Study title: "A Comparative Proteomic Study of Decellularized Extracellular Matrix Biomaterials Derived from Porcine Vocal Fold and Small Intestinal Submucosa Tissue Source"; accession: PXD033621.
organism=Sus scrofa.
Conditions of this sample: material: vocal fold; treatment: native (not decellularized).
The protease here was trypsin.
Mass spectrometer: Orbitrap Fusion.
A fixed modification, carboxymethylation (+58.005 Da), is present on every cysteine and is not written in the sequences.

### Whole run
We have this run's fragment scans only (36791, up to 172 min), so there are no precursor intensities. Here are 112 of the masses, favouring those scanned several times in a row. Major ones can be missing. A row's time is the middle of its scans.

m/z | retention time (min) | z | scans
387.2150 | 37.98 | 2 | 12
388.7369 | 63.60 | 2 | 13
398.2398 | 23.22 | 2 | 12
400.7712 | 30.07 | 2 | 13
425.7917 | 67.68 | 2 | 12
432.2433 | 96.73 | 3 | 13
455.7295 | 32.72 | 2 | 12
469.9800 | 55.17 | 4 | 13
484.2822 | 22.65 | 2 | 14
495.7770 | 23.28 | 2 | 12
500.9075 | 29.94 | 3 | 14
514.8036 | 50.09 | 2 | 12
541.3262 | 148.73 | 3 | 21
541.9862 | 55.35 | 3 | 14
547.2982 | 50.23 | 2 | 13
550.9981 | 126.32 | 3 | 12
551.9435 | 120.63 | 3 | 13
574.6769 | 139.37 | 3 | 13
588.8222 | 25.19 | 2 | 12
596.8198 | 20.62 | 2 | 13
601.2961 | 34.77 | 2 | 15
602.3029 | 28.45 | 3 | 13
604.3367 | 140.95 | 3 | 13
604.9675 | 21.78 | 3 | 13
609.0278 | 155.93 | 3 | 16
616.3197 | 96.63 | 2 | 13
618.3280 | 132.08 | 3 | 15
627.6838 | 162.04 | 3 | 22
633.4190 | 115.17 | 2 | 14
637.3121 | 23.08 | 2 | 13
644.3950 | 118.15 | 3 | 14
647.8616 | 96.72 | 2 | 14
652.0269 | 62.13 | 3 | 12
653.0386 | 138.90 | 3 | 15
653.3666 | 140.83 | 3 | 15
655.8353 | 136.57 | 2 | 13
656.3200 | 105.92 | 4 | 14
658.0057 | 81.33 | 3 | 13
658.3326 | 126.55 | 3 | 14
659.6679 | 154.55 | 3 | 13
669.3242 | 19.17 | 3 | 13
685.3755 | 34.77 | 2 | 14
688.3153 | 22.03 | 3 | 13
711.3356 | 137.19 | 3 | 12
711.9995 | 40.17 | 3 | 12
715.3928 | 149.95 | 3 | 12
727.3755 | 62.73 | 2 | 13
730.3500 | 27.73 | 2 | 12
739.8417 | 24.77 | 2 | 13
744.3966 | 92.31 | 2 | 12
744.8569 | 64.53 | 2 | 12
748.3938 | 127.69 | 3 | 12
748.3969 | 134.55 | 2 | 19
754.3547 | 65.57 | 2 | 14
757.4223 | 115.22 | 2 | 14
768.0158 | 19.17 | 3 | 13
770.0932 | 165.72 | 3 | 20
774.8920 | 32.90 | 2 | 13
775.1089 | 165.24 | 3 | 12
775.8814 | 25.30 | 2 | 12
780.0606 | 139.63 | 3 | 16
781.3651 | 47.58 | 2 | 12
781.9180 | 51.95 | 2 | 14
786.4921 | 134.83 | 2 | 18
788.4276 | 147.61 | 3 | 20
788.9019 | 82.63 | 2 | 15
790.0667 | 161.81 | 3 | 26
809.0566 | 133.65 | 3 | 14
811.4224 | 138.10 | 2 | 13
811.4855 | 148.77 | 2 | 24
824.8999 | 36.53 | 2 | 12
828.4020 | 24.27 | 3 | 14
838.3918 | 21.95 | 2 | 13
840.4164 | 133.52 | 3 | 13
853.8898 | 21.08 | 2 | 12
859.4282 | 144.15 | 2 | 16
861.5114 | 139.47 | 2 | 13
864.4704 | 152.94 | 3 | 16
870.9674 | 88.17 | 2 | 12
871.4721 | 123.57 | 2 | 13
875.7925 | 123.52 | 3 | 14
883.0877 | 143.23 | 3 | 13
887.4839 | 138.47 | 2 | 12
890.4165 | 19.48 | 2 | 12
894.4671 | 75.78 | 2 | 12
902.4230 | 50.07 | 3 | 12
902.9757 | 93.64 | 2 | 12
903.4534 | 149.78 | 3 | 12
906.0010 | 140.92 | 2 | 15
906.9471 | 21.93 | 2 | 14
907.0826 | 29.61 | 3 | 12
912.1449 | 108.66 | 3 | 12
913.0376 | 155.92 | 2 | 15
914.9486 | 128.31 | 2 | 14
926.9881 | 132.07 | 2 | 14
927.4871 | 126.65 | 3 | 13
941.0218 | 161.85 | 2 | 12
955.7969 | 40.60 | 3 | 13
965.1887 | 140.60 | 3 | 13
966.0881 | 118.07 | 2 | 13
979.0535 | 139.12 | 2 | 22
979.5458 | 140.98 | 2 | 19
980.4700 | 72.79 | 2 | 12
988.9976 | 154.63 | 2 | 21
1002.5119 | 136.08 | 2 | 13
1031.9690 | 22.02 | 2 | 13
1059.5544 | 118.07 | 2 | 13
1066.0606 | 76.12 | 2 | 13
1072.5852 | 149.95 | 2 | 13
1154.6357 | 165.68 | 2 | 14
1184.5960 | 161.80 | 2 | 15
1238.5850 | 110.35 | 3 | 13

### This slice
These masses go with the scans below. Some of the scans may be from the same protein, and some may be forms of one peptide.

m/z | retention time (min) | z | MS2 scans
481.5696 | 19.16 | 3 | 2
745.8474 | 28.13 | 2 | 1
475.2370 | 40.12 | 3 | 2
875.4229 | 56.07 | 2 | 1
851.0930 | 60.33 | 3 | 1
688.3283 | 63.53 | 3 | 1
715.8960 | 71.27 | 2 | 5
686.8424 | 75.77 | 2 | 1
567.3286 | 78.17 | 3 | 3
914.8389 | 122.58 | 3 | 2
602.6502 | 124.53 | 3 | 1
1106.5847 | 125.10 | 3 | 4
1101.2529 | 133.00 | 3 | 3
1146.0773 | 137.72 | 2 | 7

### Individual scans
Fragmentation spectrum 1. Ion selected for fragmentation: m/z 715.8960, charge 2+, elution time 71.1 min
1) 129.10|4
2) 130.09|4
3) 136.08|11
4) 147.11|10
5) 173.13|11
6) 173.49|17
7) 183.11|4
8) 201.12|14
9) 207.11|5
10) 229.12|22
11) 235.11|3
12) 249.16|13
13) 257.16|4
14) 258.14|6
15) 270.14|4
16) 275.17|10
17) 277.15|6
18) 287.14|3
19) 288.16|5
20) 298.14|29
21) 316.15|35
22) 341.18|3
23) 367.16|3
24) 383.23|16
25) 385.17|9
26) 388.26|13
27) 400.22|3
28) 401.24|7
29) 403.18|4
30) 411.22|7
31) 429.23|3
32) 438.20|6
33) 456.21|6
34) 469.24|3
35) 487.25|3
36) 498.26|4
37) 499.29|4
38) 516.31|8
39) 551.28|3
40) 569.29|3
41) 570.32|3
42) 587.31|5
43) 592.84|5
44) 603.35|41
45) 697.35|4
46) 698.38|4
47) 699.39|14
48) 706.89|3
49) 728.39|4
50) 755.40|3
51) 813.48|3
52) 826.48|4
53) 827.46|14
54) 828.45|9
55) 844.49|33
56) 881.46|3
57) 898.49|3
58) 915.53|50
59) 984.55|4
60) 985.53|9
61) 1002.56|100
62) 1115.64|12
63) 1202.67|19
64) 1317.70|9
Peak labels: 147.11 y1 +K, 275.17 y2 +Q, 388.26 y3 +L, 516.31 y4 +Q, 603.35 y5 +S, 844.49 y7 +QL, 915.53 y8 +A, 1002.56 y9 +S, 1115.64 y10 +L, 1202.67 y11 +S, 1317.70 y12 +D, 229.12 b2 +ID, 316.15 b3 +S, 429.23 b4 +L, 587.31 b6 +SA, 129.10 y1-H2O, 130.09 y1-NH3, 257.16 y2-H2O, 258.14 y2-NH3, 499.29 y4-NH3, 826.48 y7-H2O, 827.46 y7-NH3, 898.49 y8-NH3, 984.55 y9-H2O, 985.53 y9-NH3, 592.84 y11-H2O²⁺, 298.14 b3-H2O, 411.22 b4-H2O, 498.26 b5-H2O, 569.29 b6-H2O, 697.35 b7-H2O, 201.12 a2, 288.16 a3, 401.24 a4, 706.89 prec-H2O²⁺, 287.14 internal-SAQ, 400.22 internal-LSAQ, 403.18 internal-DSLS
Suggested sequence: IDSLSAQLSQLQK (confidence 99%)
From: Prelamin-A/C (LMNA, Q3ZD69)

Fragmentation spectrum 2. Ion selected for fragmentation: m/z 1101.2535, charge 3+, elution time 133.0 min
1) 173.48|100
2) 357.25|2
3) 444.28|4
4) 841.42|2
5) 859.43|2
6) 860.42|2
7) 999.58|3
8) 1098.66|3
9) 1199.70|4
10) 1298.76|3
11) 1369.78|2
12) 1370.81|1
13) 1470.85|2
Peak labels: 357.25 y3 +PLK, 444.28 y4 +S, 999.58 y9, 1098.66 y10 +V, 1199.70 y11 +T, 1298.76 y12 +V, 1369.78 y13 +A, 1470.85 y14 +T, 859.43 b10, 841.42 b10-H2O
Suggested sequence: GGLGSGMSLVGGYGGPSGLGGITAVTVNQSLLSPLK (confidence 90%)
From: Keratin, type II cytoskeletal 8 (A0A480KAI2) (or a close relative)

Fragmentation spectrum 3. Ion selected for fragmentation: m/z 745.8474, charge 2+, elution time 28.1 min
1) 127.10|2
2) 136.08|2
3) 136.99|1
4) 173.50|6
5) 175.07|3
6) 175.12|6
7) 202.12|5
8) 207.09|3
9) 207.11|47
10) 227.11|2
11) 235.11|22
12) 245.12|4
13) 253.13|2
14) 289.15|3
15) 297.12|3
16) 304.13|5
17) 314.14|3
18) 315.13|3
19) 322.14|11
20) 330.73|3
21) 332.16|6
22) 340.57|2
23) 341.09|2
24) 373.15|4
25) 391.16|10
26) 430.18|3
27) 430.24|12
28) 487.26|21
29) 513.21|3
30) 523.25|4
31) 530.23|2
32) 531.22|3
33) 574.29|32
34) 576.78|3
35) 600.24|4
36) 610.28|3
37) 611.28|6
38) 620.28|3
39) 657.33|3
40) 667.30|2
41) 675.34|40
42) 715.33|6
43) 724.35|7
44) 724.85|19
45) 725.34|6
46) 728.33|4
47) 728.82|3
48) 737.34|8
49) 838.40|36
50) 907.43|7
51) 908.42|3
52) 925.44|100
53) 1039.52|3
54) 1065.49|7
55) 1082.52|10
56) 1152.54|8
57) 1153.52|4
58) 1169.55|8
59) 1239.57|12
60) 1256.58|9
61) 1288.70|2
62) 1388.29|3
Peak labels: 175.12 y1 +R, 430.24 y4 +PGT, 487.26 y5 +G, 574.29 y6 +S, 675.34 y7 +T, 838.40 y8 +Y, 925.44 y9 +S, 1082.52 y10 +R[+0.9840], 1169.55 y11 +S, 1256.58 y12 +S, 235.11 b2 +SF, 322.14 b3 +S, 657.33 y7-H2O, 907.43 y9-H2O, 908.42 y9-NH3, 1065.49 y10-NH3, 1152.54 y11-NH3, 1239.57 y12-NH3, 620.28 y12-NH3²⁺, 304.13 b3-H2O, 391.16 b4-H2O, 207.11 a2, 737.34 prec-NH3²⁺, 175.07 internal-SS, 227.11 internal-SR[+0.9840]-H2O, 245.12 internal-SR[+0.9840], 314.14 internal-SSR[+0.9840]-H2O, 332.16 internal-SSR[+0.9840], 136.08 imm Y
Suggested sequence: SFSSR[+0.9840]SYTSGPGTR (confidence 90%)
From: Keratin, type II cytoskeletal 8 (A0A480KAI2) (or a close relative)

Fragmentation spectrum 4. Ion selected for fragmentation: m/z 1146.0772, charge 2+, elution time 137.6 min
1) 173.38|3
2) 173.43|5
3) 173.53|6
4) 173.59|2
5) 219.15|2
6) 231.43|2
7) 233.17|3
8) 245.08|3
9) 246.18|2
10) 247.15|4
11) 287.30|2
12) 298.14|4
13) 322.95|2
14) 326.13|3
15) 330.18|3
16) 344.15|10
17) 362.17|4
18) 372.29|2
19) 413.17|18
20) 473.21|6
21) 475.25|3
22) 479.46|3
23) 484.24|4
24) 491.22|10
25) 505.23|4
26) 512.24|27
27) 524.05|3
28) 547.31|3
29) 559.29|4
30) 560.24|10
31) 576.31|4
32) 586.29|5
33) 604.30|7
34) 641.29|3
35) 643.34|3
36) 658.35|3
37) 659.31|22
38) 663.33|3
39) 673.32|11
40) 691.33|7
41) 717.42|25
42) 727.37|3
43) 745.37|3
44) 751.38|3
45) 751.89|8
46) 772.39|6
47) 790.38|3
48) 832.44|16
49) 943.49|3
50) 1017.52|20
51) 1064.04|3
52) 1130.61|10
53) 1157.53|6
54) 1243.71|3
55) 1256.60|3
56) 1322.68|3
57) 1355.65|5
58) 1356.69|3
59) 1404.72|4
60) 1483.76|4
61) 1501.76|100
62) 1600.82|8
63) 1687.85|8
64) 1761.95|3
Peak labels: none
Suggested sequence: no confident match

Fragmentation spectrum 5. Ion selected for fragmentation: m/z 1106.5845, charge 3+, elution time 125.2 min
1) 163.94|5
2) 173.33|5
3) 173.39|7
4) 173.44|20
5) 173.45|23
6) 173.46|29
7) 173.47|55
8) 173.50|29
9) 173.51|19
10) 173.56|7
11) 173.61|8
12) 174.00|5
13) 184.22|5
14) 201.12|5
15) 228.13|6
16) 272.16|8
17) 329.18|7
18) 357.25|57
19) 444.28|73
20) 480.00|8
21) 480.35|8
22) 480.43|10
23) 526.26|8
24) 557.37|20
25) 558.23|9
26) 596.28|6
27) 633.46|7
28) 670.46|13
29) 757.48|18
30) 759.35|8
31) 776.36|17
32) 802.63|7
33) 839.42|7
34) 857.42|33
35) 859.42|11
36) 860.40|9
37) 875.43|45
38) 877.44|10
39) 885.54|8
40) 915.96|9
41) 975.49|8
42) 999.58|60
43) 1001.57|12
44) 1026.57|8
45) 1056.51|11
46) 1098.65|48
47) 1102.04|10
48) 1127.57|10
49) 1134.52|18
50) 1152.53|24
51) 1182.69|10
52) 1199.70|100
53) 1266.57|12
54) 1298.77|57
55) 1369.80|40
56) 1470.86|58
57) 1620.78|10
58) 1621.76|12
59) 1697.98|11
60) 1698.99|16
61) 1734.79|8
Compared with scan 2, this peptide measures about 15.99 Da heavier. Recurring here: scan 2's y3, y4, y9, y10, y11, y12, y13 and y14. Moved by the same mass: that scan's b10 to 875.43.
Peak labels: 357.25 y3 +PLK, 444.28 y4 +S, 557.37 y5 +L, 670.46 y6 +L, 757.48 y7 +S, 885.54 y8 +Q, 999.58 y9 +N, 1098.65 y10 +V, 1199.70 y11 +T, 1298.77 y12 +V, 1369.80 y13 +A, 1470.86 y14 +T, 1697.98 y17 +GGI, 1026.57 y21²⁺, 228.13 b3 +GGL, 776.36 b9, 875.43 b10 +V, 1152.53 b13 +GGY, 1266.57 b15 +GG, 1620.78 b19, 1734.79 b21 +GG, 1182.69 y11-NH3, 558.23 b7-H2O, 857.42 b10-H2O, 1134.52 b13-H2O, 201.12 internal-SL, 272.16 internal-GIT, 329.18 internal-QSL
Suggested sequence: GGLGSGM[+15.9949]SLVGGYGGPSGLGGITAVTVNQSLLSPLK (confidence 99%)
From: Keratin, type II cytoskeletal 8 (A0A480KAI2) (or a close relative)

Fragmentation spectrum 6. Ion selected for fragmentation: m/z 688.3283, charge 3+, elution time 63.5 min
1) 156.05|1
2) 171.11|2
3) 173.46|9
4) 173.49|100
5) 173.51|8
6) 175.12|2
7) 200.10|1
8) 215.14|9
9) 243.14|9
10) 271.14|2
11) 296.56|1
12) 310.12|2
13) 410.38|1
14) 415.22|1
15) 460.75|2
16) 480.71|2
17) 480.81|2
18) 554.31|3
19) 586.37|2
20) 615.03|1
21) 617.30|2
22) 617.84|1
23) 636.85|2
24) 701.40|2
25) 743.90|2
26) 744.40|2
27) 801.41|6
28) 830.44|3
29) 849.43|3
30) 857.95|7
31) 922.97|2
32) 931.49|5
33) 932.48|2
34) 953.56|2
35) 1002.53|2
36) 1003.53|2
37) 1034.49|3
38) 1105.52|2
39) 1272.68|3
Peak labels: 175.12 y1 +R, 586.37 y5, 701.40 y6 +D, 830.44 y7 +E, 931.49 y8 +T, 1002.53 y9 +A, 171.11 b2 +AV, 1003.53 y9 iso1
Suggested sequence: AVEGCVSASQAATEDGQLLR (confidence 90%)
From: Talin-1 (A0A480KC92)

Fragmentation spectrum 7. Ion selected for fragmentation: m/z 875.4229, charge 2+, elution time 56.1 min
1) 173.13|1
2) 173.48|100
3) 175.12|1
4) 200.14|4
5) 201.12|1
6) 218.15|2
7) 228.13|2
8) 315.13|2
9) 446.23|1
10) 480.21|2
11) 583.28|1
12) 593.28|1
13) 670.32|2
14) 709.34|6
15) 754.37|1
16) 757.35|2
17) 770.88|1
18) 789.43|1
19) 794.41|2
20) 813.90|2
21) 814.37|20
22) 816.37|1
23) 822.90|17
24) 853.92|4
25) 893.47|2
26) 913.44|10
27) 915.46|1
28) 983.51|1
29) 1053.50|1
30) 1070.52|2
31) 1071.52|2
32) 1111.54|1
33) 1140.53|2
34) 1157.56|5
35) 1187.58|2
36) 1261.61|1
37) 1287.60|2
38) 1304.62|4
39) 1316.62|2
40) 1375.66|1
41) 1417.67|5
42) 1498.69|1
Peak labels: 175.12 y1 +R, 583.28 y5, 670.32 y6 +S, 757.35 y7 +S, 814.37 y8 +G, 913.44 y9 +V, 1070.52 y10 +R[+0.9840], 1157.56 y11 +S, 1304.62 y12 +F, 1375.66 y13 +A, 201.12 b2 +IS, 446.23 b5 +SSA, 593.28 b6 +F, 1053.50 y10-NH3, 1140.53 y11-NH3, 1287.60 y12-NH3, 173.13 a2, 1071.52 y10 iso1
Suggested sequence: ISSSAFSR[+0.9840]VGSSSSSFR (confidence 90%)
From: Keratin, type II cytoskeletal 8 (A0A480KAI2) (or a close relative)

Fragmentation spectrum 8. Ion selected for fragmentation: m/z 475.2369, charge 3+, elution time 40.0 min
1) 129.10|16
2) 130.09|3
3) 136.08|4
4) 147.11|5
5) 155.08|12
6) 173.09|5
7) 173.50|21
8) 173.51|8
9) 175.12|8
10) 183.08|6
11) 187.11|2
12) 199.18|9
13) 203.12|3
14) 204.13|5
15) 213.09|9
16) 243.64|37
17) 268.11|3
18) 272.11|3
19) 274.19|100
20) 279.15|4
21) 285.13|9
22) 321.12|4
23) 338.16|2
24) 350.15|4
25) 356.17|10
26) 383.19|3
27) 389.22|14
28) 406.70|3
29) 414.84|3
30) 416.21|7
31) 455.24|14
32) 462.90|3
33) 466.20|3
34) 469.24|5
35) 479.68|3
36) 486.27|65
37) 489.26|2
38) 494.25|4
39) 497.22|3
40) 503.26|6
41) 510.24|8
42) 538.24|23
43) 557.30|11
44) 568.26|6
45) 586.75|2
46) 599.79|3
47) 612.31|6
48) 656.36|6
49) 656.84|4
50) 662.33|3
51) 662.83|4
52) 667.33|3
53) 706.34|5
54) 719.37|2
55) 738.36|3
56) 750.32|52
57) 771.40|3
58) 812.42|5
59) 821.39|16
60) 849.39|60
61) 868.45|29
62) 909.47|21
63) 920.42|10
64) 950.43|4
Peak labels: 175.12 y1 +R, 274.19 y2 +V, 389.22 y3 +D, 486.27 y4 +P, 243.64 y4²⁺, 557.30 y5 +A, 279.15 y5²⁺, 771.40 y7 +DV, 868.45 y8 +P, 503.26 y9²⁺ +H, 612.31 y11²⁺ +AF, 494.25 y9-H2O²⁺, 183.08 b2-H2O, 538.24 b5-H2O, 750.32 b7-H2O, 849.39 b8-H2O, 920.42 b9-H2O, 173.09 a2, 469.24 prec-H2O³⁺, 213.09 internal-PD, 285.13 internal-FH, 350.15 internal-HPD, 356.17 internal-AFH, 383.19 internal-PDVA
Suggested sequence: EAAFHPDVAPDVR (confidence 99%)
From: Talin-1 (A0A480KC92)

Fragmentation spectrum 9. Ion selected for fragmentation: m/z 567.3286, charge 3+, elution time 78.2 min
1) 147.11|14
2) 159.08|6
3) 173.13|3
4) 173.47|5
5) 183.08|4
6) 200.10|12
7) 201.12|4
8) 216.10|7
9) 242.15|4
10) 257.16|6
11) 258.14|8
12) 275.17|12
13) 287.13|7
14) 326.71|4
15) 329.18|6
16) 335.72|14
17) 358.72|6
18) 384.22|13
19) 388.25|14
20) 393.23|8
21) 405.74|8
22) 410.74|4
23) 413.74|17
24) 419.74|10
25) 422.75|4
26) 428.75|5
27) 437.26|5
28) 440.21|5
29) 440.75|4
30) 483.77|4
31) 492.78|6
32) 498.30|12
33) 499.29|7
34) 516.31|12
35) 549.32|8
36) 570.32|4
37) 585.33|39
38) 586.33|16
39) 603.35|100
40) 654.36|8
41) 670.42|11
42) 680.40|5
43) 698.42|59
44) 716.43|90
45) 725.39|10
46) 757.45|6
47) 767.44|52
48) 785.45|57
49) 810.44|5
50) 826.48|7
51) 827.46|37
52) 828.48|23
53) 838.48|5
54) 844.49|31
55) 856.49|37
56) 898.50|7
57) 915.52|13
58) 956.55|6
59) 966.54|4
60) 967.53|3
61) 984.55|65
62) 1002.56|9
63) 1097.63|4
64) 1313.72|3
Relative to scan 1, this peptide measures about 269.19 Da heavier. Shared peaks include that scan's y1, y2, y3, y4, y5, y7, y8 and y9. Shifted by that mass: scan 1's b2 to 498.30 (b4 here), b3 to 585.33 (b5 here), b4 to 698.42 (b6 here), b6 to 856.49 (b8 here).
Peak labels: 147.11 y1 +K, 275.17 y2 +Q, 388.25 y3 +L, 516.31 y4 +Q, 603.35 y5 +S, 716.43 y6 +L, 358.72 y6²⁺, 844.49 y7 +Q, 422.75 y7²⁺, 915.52 y8 +A, 1002.56 y9 +S, 498.30 b4, 585.33 b5 +S, 698.42 b6 +L, 785.45 b7 +S, 393.23 b7²⁺, 856.49 b8 +A, 428.75 b8²⁺, 984.55 b9 +Q, 492.78 b9²⁺, 1097.63 b10 +L, 549.32 b10²⁺, 257.16 y2-H2O, 258.14 y2-NH3, 826.48 y7-H2O, 827.46 y7-NH3, 413.74 y7-H2O²⁺, 898.50 y8-NH3, 680.40 b6-H2O, 767.44 b7-H2O, 384.22 b7-H2O²⁺, 838.48 b8-H2O, 419.74 b8-H2O²⁺, 966.54 b9-H2O, 967.53 b9-NH3, 483.77 b9-H2O²⁺, 670.42 a6, 757.45 a7, 956.55 a9, 159.08 internal-SA, 173.13 internal-SL-CO, 200.10 internal-AQ, 201.12 internal-SL, 216.10 internal-SQ, 242.15 internal-QL, 287.13 internal-SAQ, 329.18 internal-QLS
Suggested sequence: IRIDSLSAQLSQLQK (confidence 99%)
From: Prelamin-A/C (LMNA, Q3ZD69)

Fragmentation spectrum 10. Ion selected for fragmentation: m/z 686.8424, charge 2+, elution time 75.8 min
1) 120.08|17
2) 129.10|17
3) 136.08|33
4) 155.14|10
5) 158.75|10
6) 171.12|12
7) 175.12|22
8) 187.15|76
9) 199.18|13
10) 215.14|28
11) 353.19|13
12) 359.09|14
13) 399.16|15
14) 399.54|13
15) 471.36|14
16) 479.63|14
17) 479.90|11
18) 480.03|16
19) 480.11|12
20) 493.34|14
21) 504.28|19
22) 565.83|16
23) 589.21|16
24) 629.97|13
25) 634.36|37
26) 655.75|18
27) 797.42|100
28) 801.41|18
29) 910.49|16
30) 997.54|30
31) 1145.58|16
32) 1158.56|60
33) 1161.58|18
Peak labels: 175.12 y1 +R, 634.36 y6, 797.42 y7 +Y, 910.49 y8 +I, 997.54 y9 +S, 1158.56 y10 +C, 215.14 b2 +TL, 187.15 a2, 171.12 internal-LG, 136.08 imm Y
Suggested sequence: TLCSIYSLGTTR (confidence 99%)
From: Ryanodine receptor 1 (RYR1, P16960)

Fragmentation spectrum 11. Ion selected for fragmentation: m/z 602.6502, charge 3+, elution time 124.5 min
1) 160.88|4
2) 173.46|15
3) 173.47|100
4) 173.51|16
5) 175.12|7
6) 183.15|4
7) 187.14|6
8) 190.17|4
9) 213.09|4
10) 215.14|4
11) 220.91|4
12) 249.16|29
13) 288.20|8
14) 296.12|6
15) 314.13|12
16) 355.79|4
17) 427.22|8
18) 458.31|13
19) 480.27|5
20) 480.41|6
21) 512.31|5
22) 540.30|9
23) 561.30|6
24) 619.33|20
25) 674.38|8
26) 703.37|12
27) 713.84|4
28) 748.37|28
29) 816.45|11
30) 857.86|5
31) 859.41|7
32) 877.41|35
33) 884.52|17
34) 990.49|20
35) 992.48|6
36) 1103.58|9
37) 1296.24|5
Peak labels: 175.12 y1 +R, 288.20 y2 +L, 458.31 y4 +GL, 619.33 y5 +C, 748.37 y6 +E, 877.41 y7 +E, 990.49 y8 +L, 1103.58 y9 +L, 703.37 b6, 816.45 b7 +L, 859.41 y7-H2O, 249.16 a2, 187.14 internal-TL-CO, 213.09 internal-PD, 215.14 internal-TL, 296.12 internal-PDT-H2O, 314.13 internal-PDT, 427.22 internal-LPDT, 540.30 internal-PDTLL
Suggested sequence: YLPDTLLLEECGLLR (confidence 99%)
From: Catechol O-methyltransferase (A0A8D1T9I2)

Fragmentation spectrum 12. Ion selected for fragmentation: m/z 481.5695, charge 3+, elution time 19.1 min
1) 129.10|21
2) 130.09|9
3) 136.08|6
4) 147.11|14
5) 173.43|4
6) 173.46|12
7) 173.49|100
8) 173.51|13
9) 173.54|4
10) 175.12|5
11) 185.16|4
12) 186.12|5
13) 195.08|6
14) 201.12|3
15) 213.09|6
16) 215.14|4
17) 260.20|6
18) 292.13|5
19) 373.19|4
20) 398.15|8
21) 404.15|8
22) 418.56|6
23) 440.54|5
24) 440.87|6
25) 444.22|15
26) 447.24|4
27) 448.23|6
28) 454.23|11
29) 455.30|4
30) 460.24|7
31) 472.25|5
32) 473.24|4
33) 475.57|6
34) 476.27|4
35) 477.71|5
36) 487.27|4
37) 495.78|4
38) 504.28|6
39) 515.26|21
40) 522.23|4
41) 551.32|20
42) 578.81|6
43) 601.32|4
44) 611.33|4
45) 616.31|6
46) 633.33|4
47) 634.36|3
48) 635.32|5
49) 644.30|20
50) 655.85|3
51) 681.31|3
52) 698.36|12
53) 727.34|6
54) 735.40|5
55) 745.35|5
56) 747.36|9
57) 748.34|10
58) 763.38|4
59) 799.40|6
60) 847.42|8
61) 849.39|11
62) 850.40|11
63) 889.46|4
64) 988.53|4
Peak labels: 147.11 y1 +K, 260.20 y2 +I, 551.32 y4 +YQ, 698.36 y5 +M[+15.9949], 799.40 y6 +T, 444.22 b4, 515.26 b5 +A, 644.30 b6 +E, 745.35 b7 +T, 129.10 y1-H2O, 130.09 y1-NH3, 634.36 y5-CH4SO, 727.34 b7-H2O, 487.27 a5, 616.31 a6, 460.24 prec-CH4SO³⁺, 475.57 prec-H2O³⁺, 136.08 imm Y
Suggested sequence: SRAEAETM[+15.9949]YQIK (confidence 99%)
From: Keratin, type II cytoskeletal 8 (A0A480KAI2) (or a close relative)

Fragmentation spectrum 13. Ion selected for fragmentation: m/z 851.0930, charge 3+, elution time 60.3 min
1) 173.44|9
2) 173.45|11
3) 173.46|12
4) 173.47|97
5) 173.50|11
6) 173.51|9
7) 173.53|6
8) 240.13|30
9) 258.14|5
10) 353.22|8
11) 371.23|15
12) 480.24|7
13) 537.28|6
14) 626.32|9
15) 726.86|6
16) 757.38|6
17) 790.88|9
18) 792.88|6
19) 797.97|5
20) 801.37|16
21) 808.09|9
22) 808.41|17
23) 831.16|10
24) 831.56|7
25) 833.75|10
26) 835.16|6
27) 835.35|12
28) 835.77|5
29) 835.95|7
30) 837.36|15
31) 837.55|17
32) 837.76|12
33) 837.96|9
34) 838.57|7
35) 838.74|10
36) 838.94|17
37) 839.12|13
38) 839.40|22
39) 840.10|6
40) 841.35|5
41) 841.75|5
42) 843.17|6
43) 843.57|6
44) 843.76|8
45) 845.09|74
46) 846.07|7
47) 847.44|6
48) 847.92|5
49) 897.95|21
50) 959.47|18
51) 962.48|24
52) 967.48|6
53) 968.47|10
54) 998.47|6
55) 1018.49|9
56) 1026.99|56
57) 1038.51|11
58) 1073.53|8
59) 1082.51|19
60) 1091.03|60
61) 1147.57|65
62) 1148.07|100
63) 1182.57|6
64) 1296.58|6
Peak labels: 537.28 y4, 967.48 y8, 1038.51 y9 +A, 1296.58 y11 +EE, 726.86 y12²⁺ +R, 790.88 y13²⁺ +Q, 847.44 y14²⁺ +L, 897.95 y15²⁺ +T, 962.48 y16²⁺ +E, 1026.99 y17²⁺ +E, 1091.03 y18²⁺ +Q, 1147.57 y19²⁺ +L, 258.14 b2 +EK, 371.23 b3 +L, 757.38 b6 +QEE, 792.88 b13²⁺, 1018.49 y17-NH3²⁺, 1082.51 y18-NH3²⁺, 240.13 b2-H2O, 353.22 b3-H2O, 845.09 prec-H2O³⁺, 1148.07 y19²⁺ iso1
Suggested sequence: EKLQEETLQREEAESTLQSFR (confidence 99%)
From: Vimentin (VIM, P02543)

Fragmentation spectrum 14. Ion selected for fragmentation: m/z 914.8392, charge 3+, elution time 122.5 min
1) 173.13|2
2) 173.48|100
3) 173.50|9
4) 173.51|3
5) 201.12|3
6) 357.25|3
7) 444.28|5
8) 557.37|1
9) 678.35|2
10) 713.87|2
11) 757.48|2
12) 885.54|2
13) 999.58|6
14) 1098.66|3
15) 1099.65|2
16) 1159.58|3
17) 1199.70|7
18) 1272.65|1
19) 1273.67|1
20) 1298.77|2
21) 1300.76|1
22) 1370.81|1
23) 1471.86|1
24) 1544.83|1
Compared with scan 2, this peptide measures about 559.24 Da lighter. Recurring here: scan 2's y3, y4, y9, y10, y11 and y12.
Peak labels: 357.25 y3 +PLK, 444.28 y4 +S, 557.37 y5 +L, 757.48 y7 +SL, 885.54 y8 +Q, 999.58 y9 +N, 1098.66 y10 +V, 1199.70 y11 +T, 1298.77 y12 +V, 201.12 b2 +SL, 1159.58 b14, 1272.65 b15 +I, 173.13 a2
Suggested sequence: SLVGGYGGPSGLGGITAVTVNQSLLSPLK (confidence 90%)
From: Keratin, type II cytoskeletal 8 (A0A480KAI2) (or a close relative)

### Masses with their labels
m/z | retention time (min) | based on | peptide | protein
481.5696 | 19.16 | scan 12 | SRAEAETM[+15.9949]YQIK | Keratin, type II cytoskeletal 8 (A0A480KAI2) (or a close relative)
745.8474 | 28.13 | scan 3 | SFSSR[+0.9840]SYTSGPGTR | Keratin, type II cytoskeletal 8 (A0A480KAI2) (or a close relative)
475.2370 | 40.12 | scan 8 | EAAFHPDVAPDVR | Talin-1 (A0A480KC92)
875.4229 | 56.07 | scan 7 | ISSSAFSR[+0.9840]VGSSSSSFR | Keratin, type II cytoskeletal 8 (A0A480KAI2) (or a close relative)
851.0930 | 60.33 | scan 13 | EKLQEETLQREEAESTLQSFR | VIM
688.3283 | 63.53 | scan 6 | AVEGCVSASQAATEDGQLLR | Talin-1 (A0A480KC92)
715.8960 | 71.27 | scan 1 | IDSLSAQLSQLQK | LMNA
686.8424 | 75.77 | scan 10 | TLCSIYSLGTTR | RYR1
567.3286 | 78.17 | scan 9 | IRIDSLSAQLSQLQK | LMNA
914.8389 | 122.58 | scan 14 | SLVGGYGGPSGLGGITAVTVNQSLLSPLK | Keratin, type II cytoskeletal 8 (A0A480KAI2) (or a close relative)
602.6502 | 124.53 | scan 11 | YLPDTLLLEECGLLR | Catechol O-methyltransferase (A0A8D1T9I2)
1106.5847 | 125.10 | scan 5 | GGLGSGM[+15.9949]SLVGGYGGPSGLGGITAVTVNQSLLSPLK | Keratin, type II cytoskeletal 8 (A0A480KAI2) (or a close relative)
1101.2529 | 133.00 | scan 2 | GGLGSGMSLVGGYGGPSGLGGITAVTVNQSLLSPLK | Keratin, type II cytoskeletal 8 (A0A480KAI2) (or a close relative)
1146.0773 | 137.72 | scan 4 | unassigned | -

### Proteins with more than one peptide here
- Scans 1 and 9: 2 peptides of Prelamin-A/C (LMNA, Q3ZD69). These scans cover residues 297-311 of its 664 residues.
- Scans 2, 3, 5, 7, 12 and 14: 5 peptides of Keratin, type II cytoskeletal 8 (A0A480KAI2). These scans cover residues 54-120 and 317-328 of its 524 residues.
- Scans 6 and 8: 2 peptides of Talin-1 (A0A480KC92). These scans cover residues 746-765 and 2221-2233 of its 2541 residues.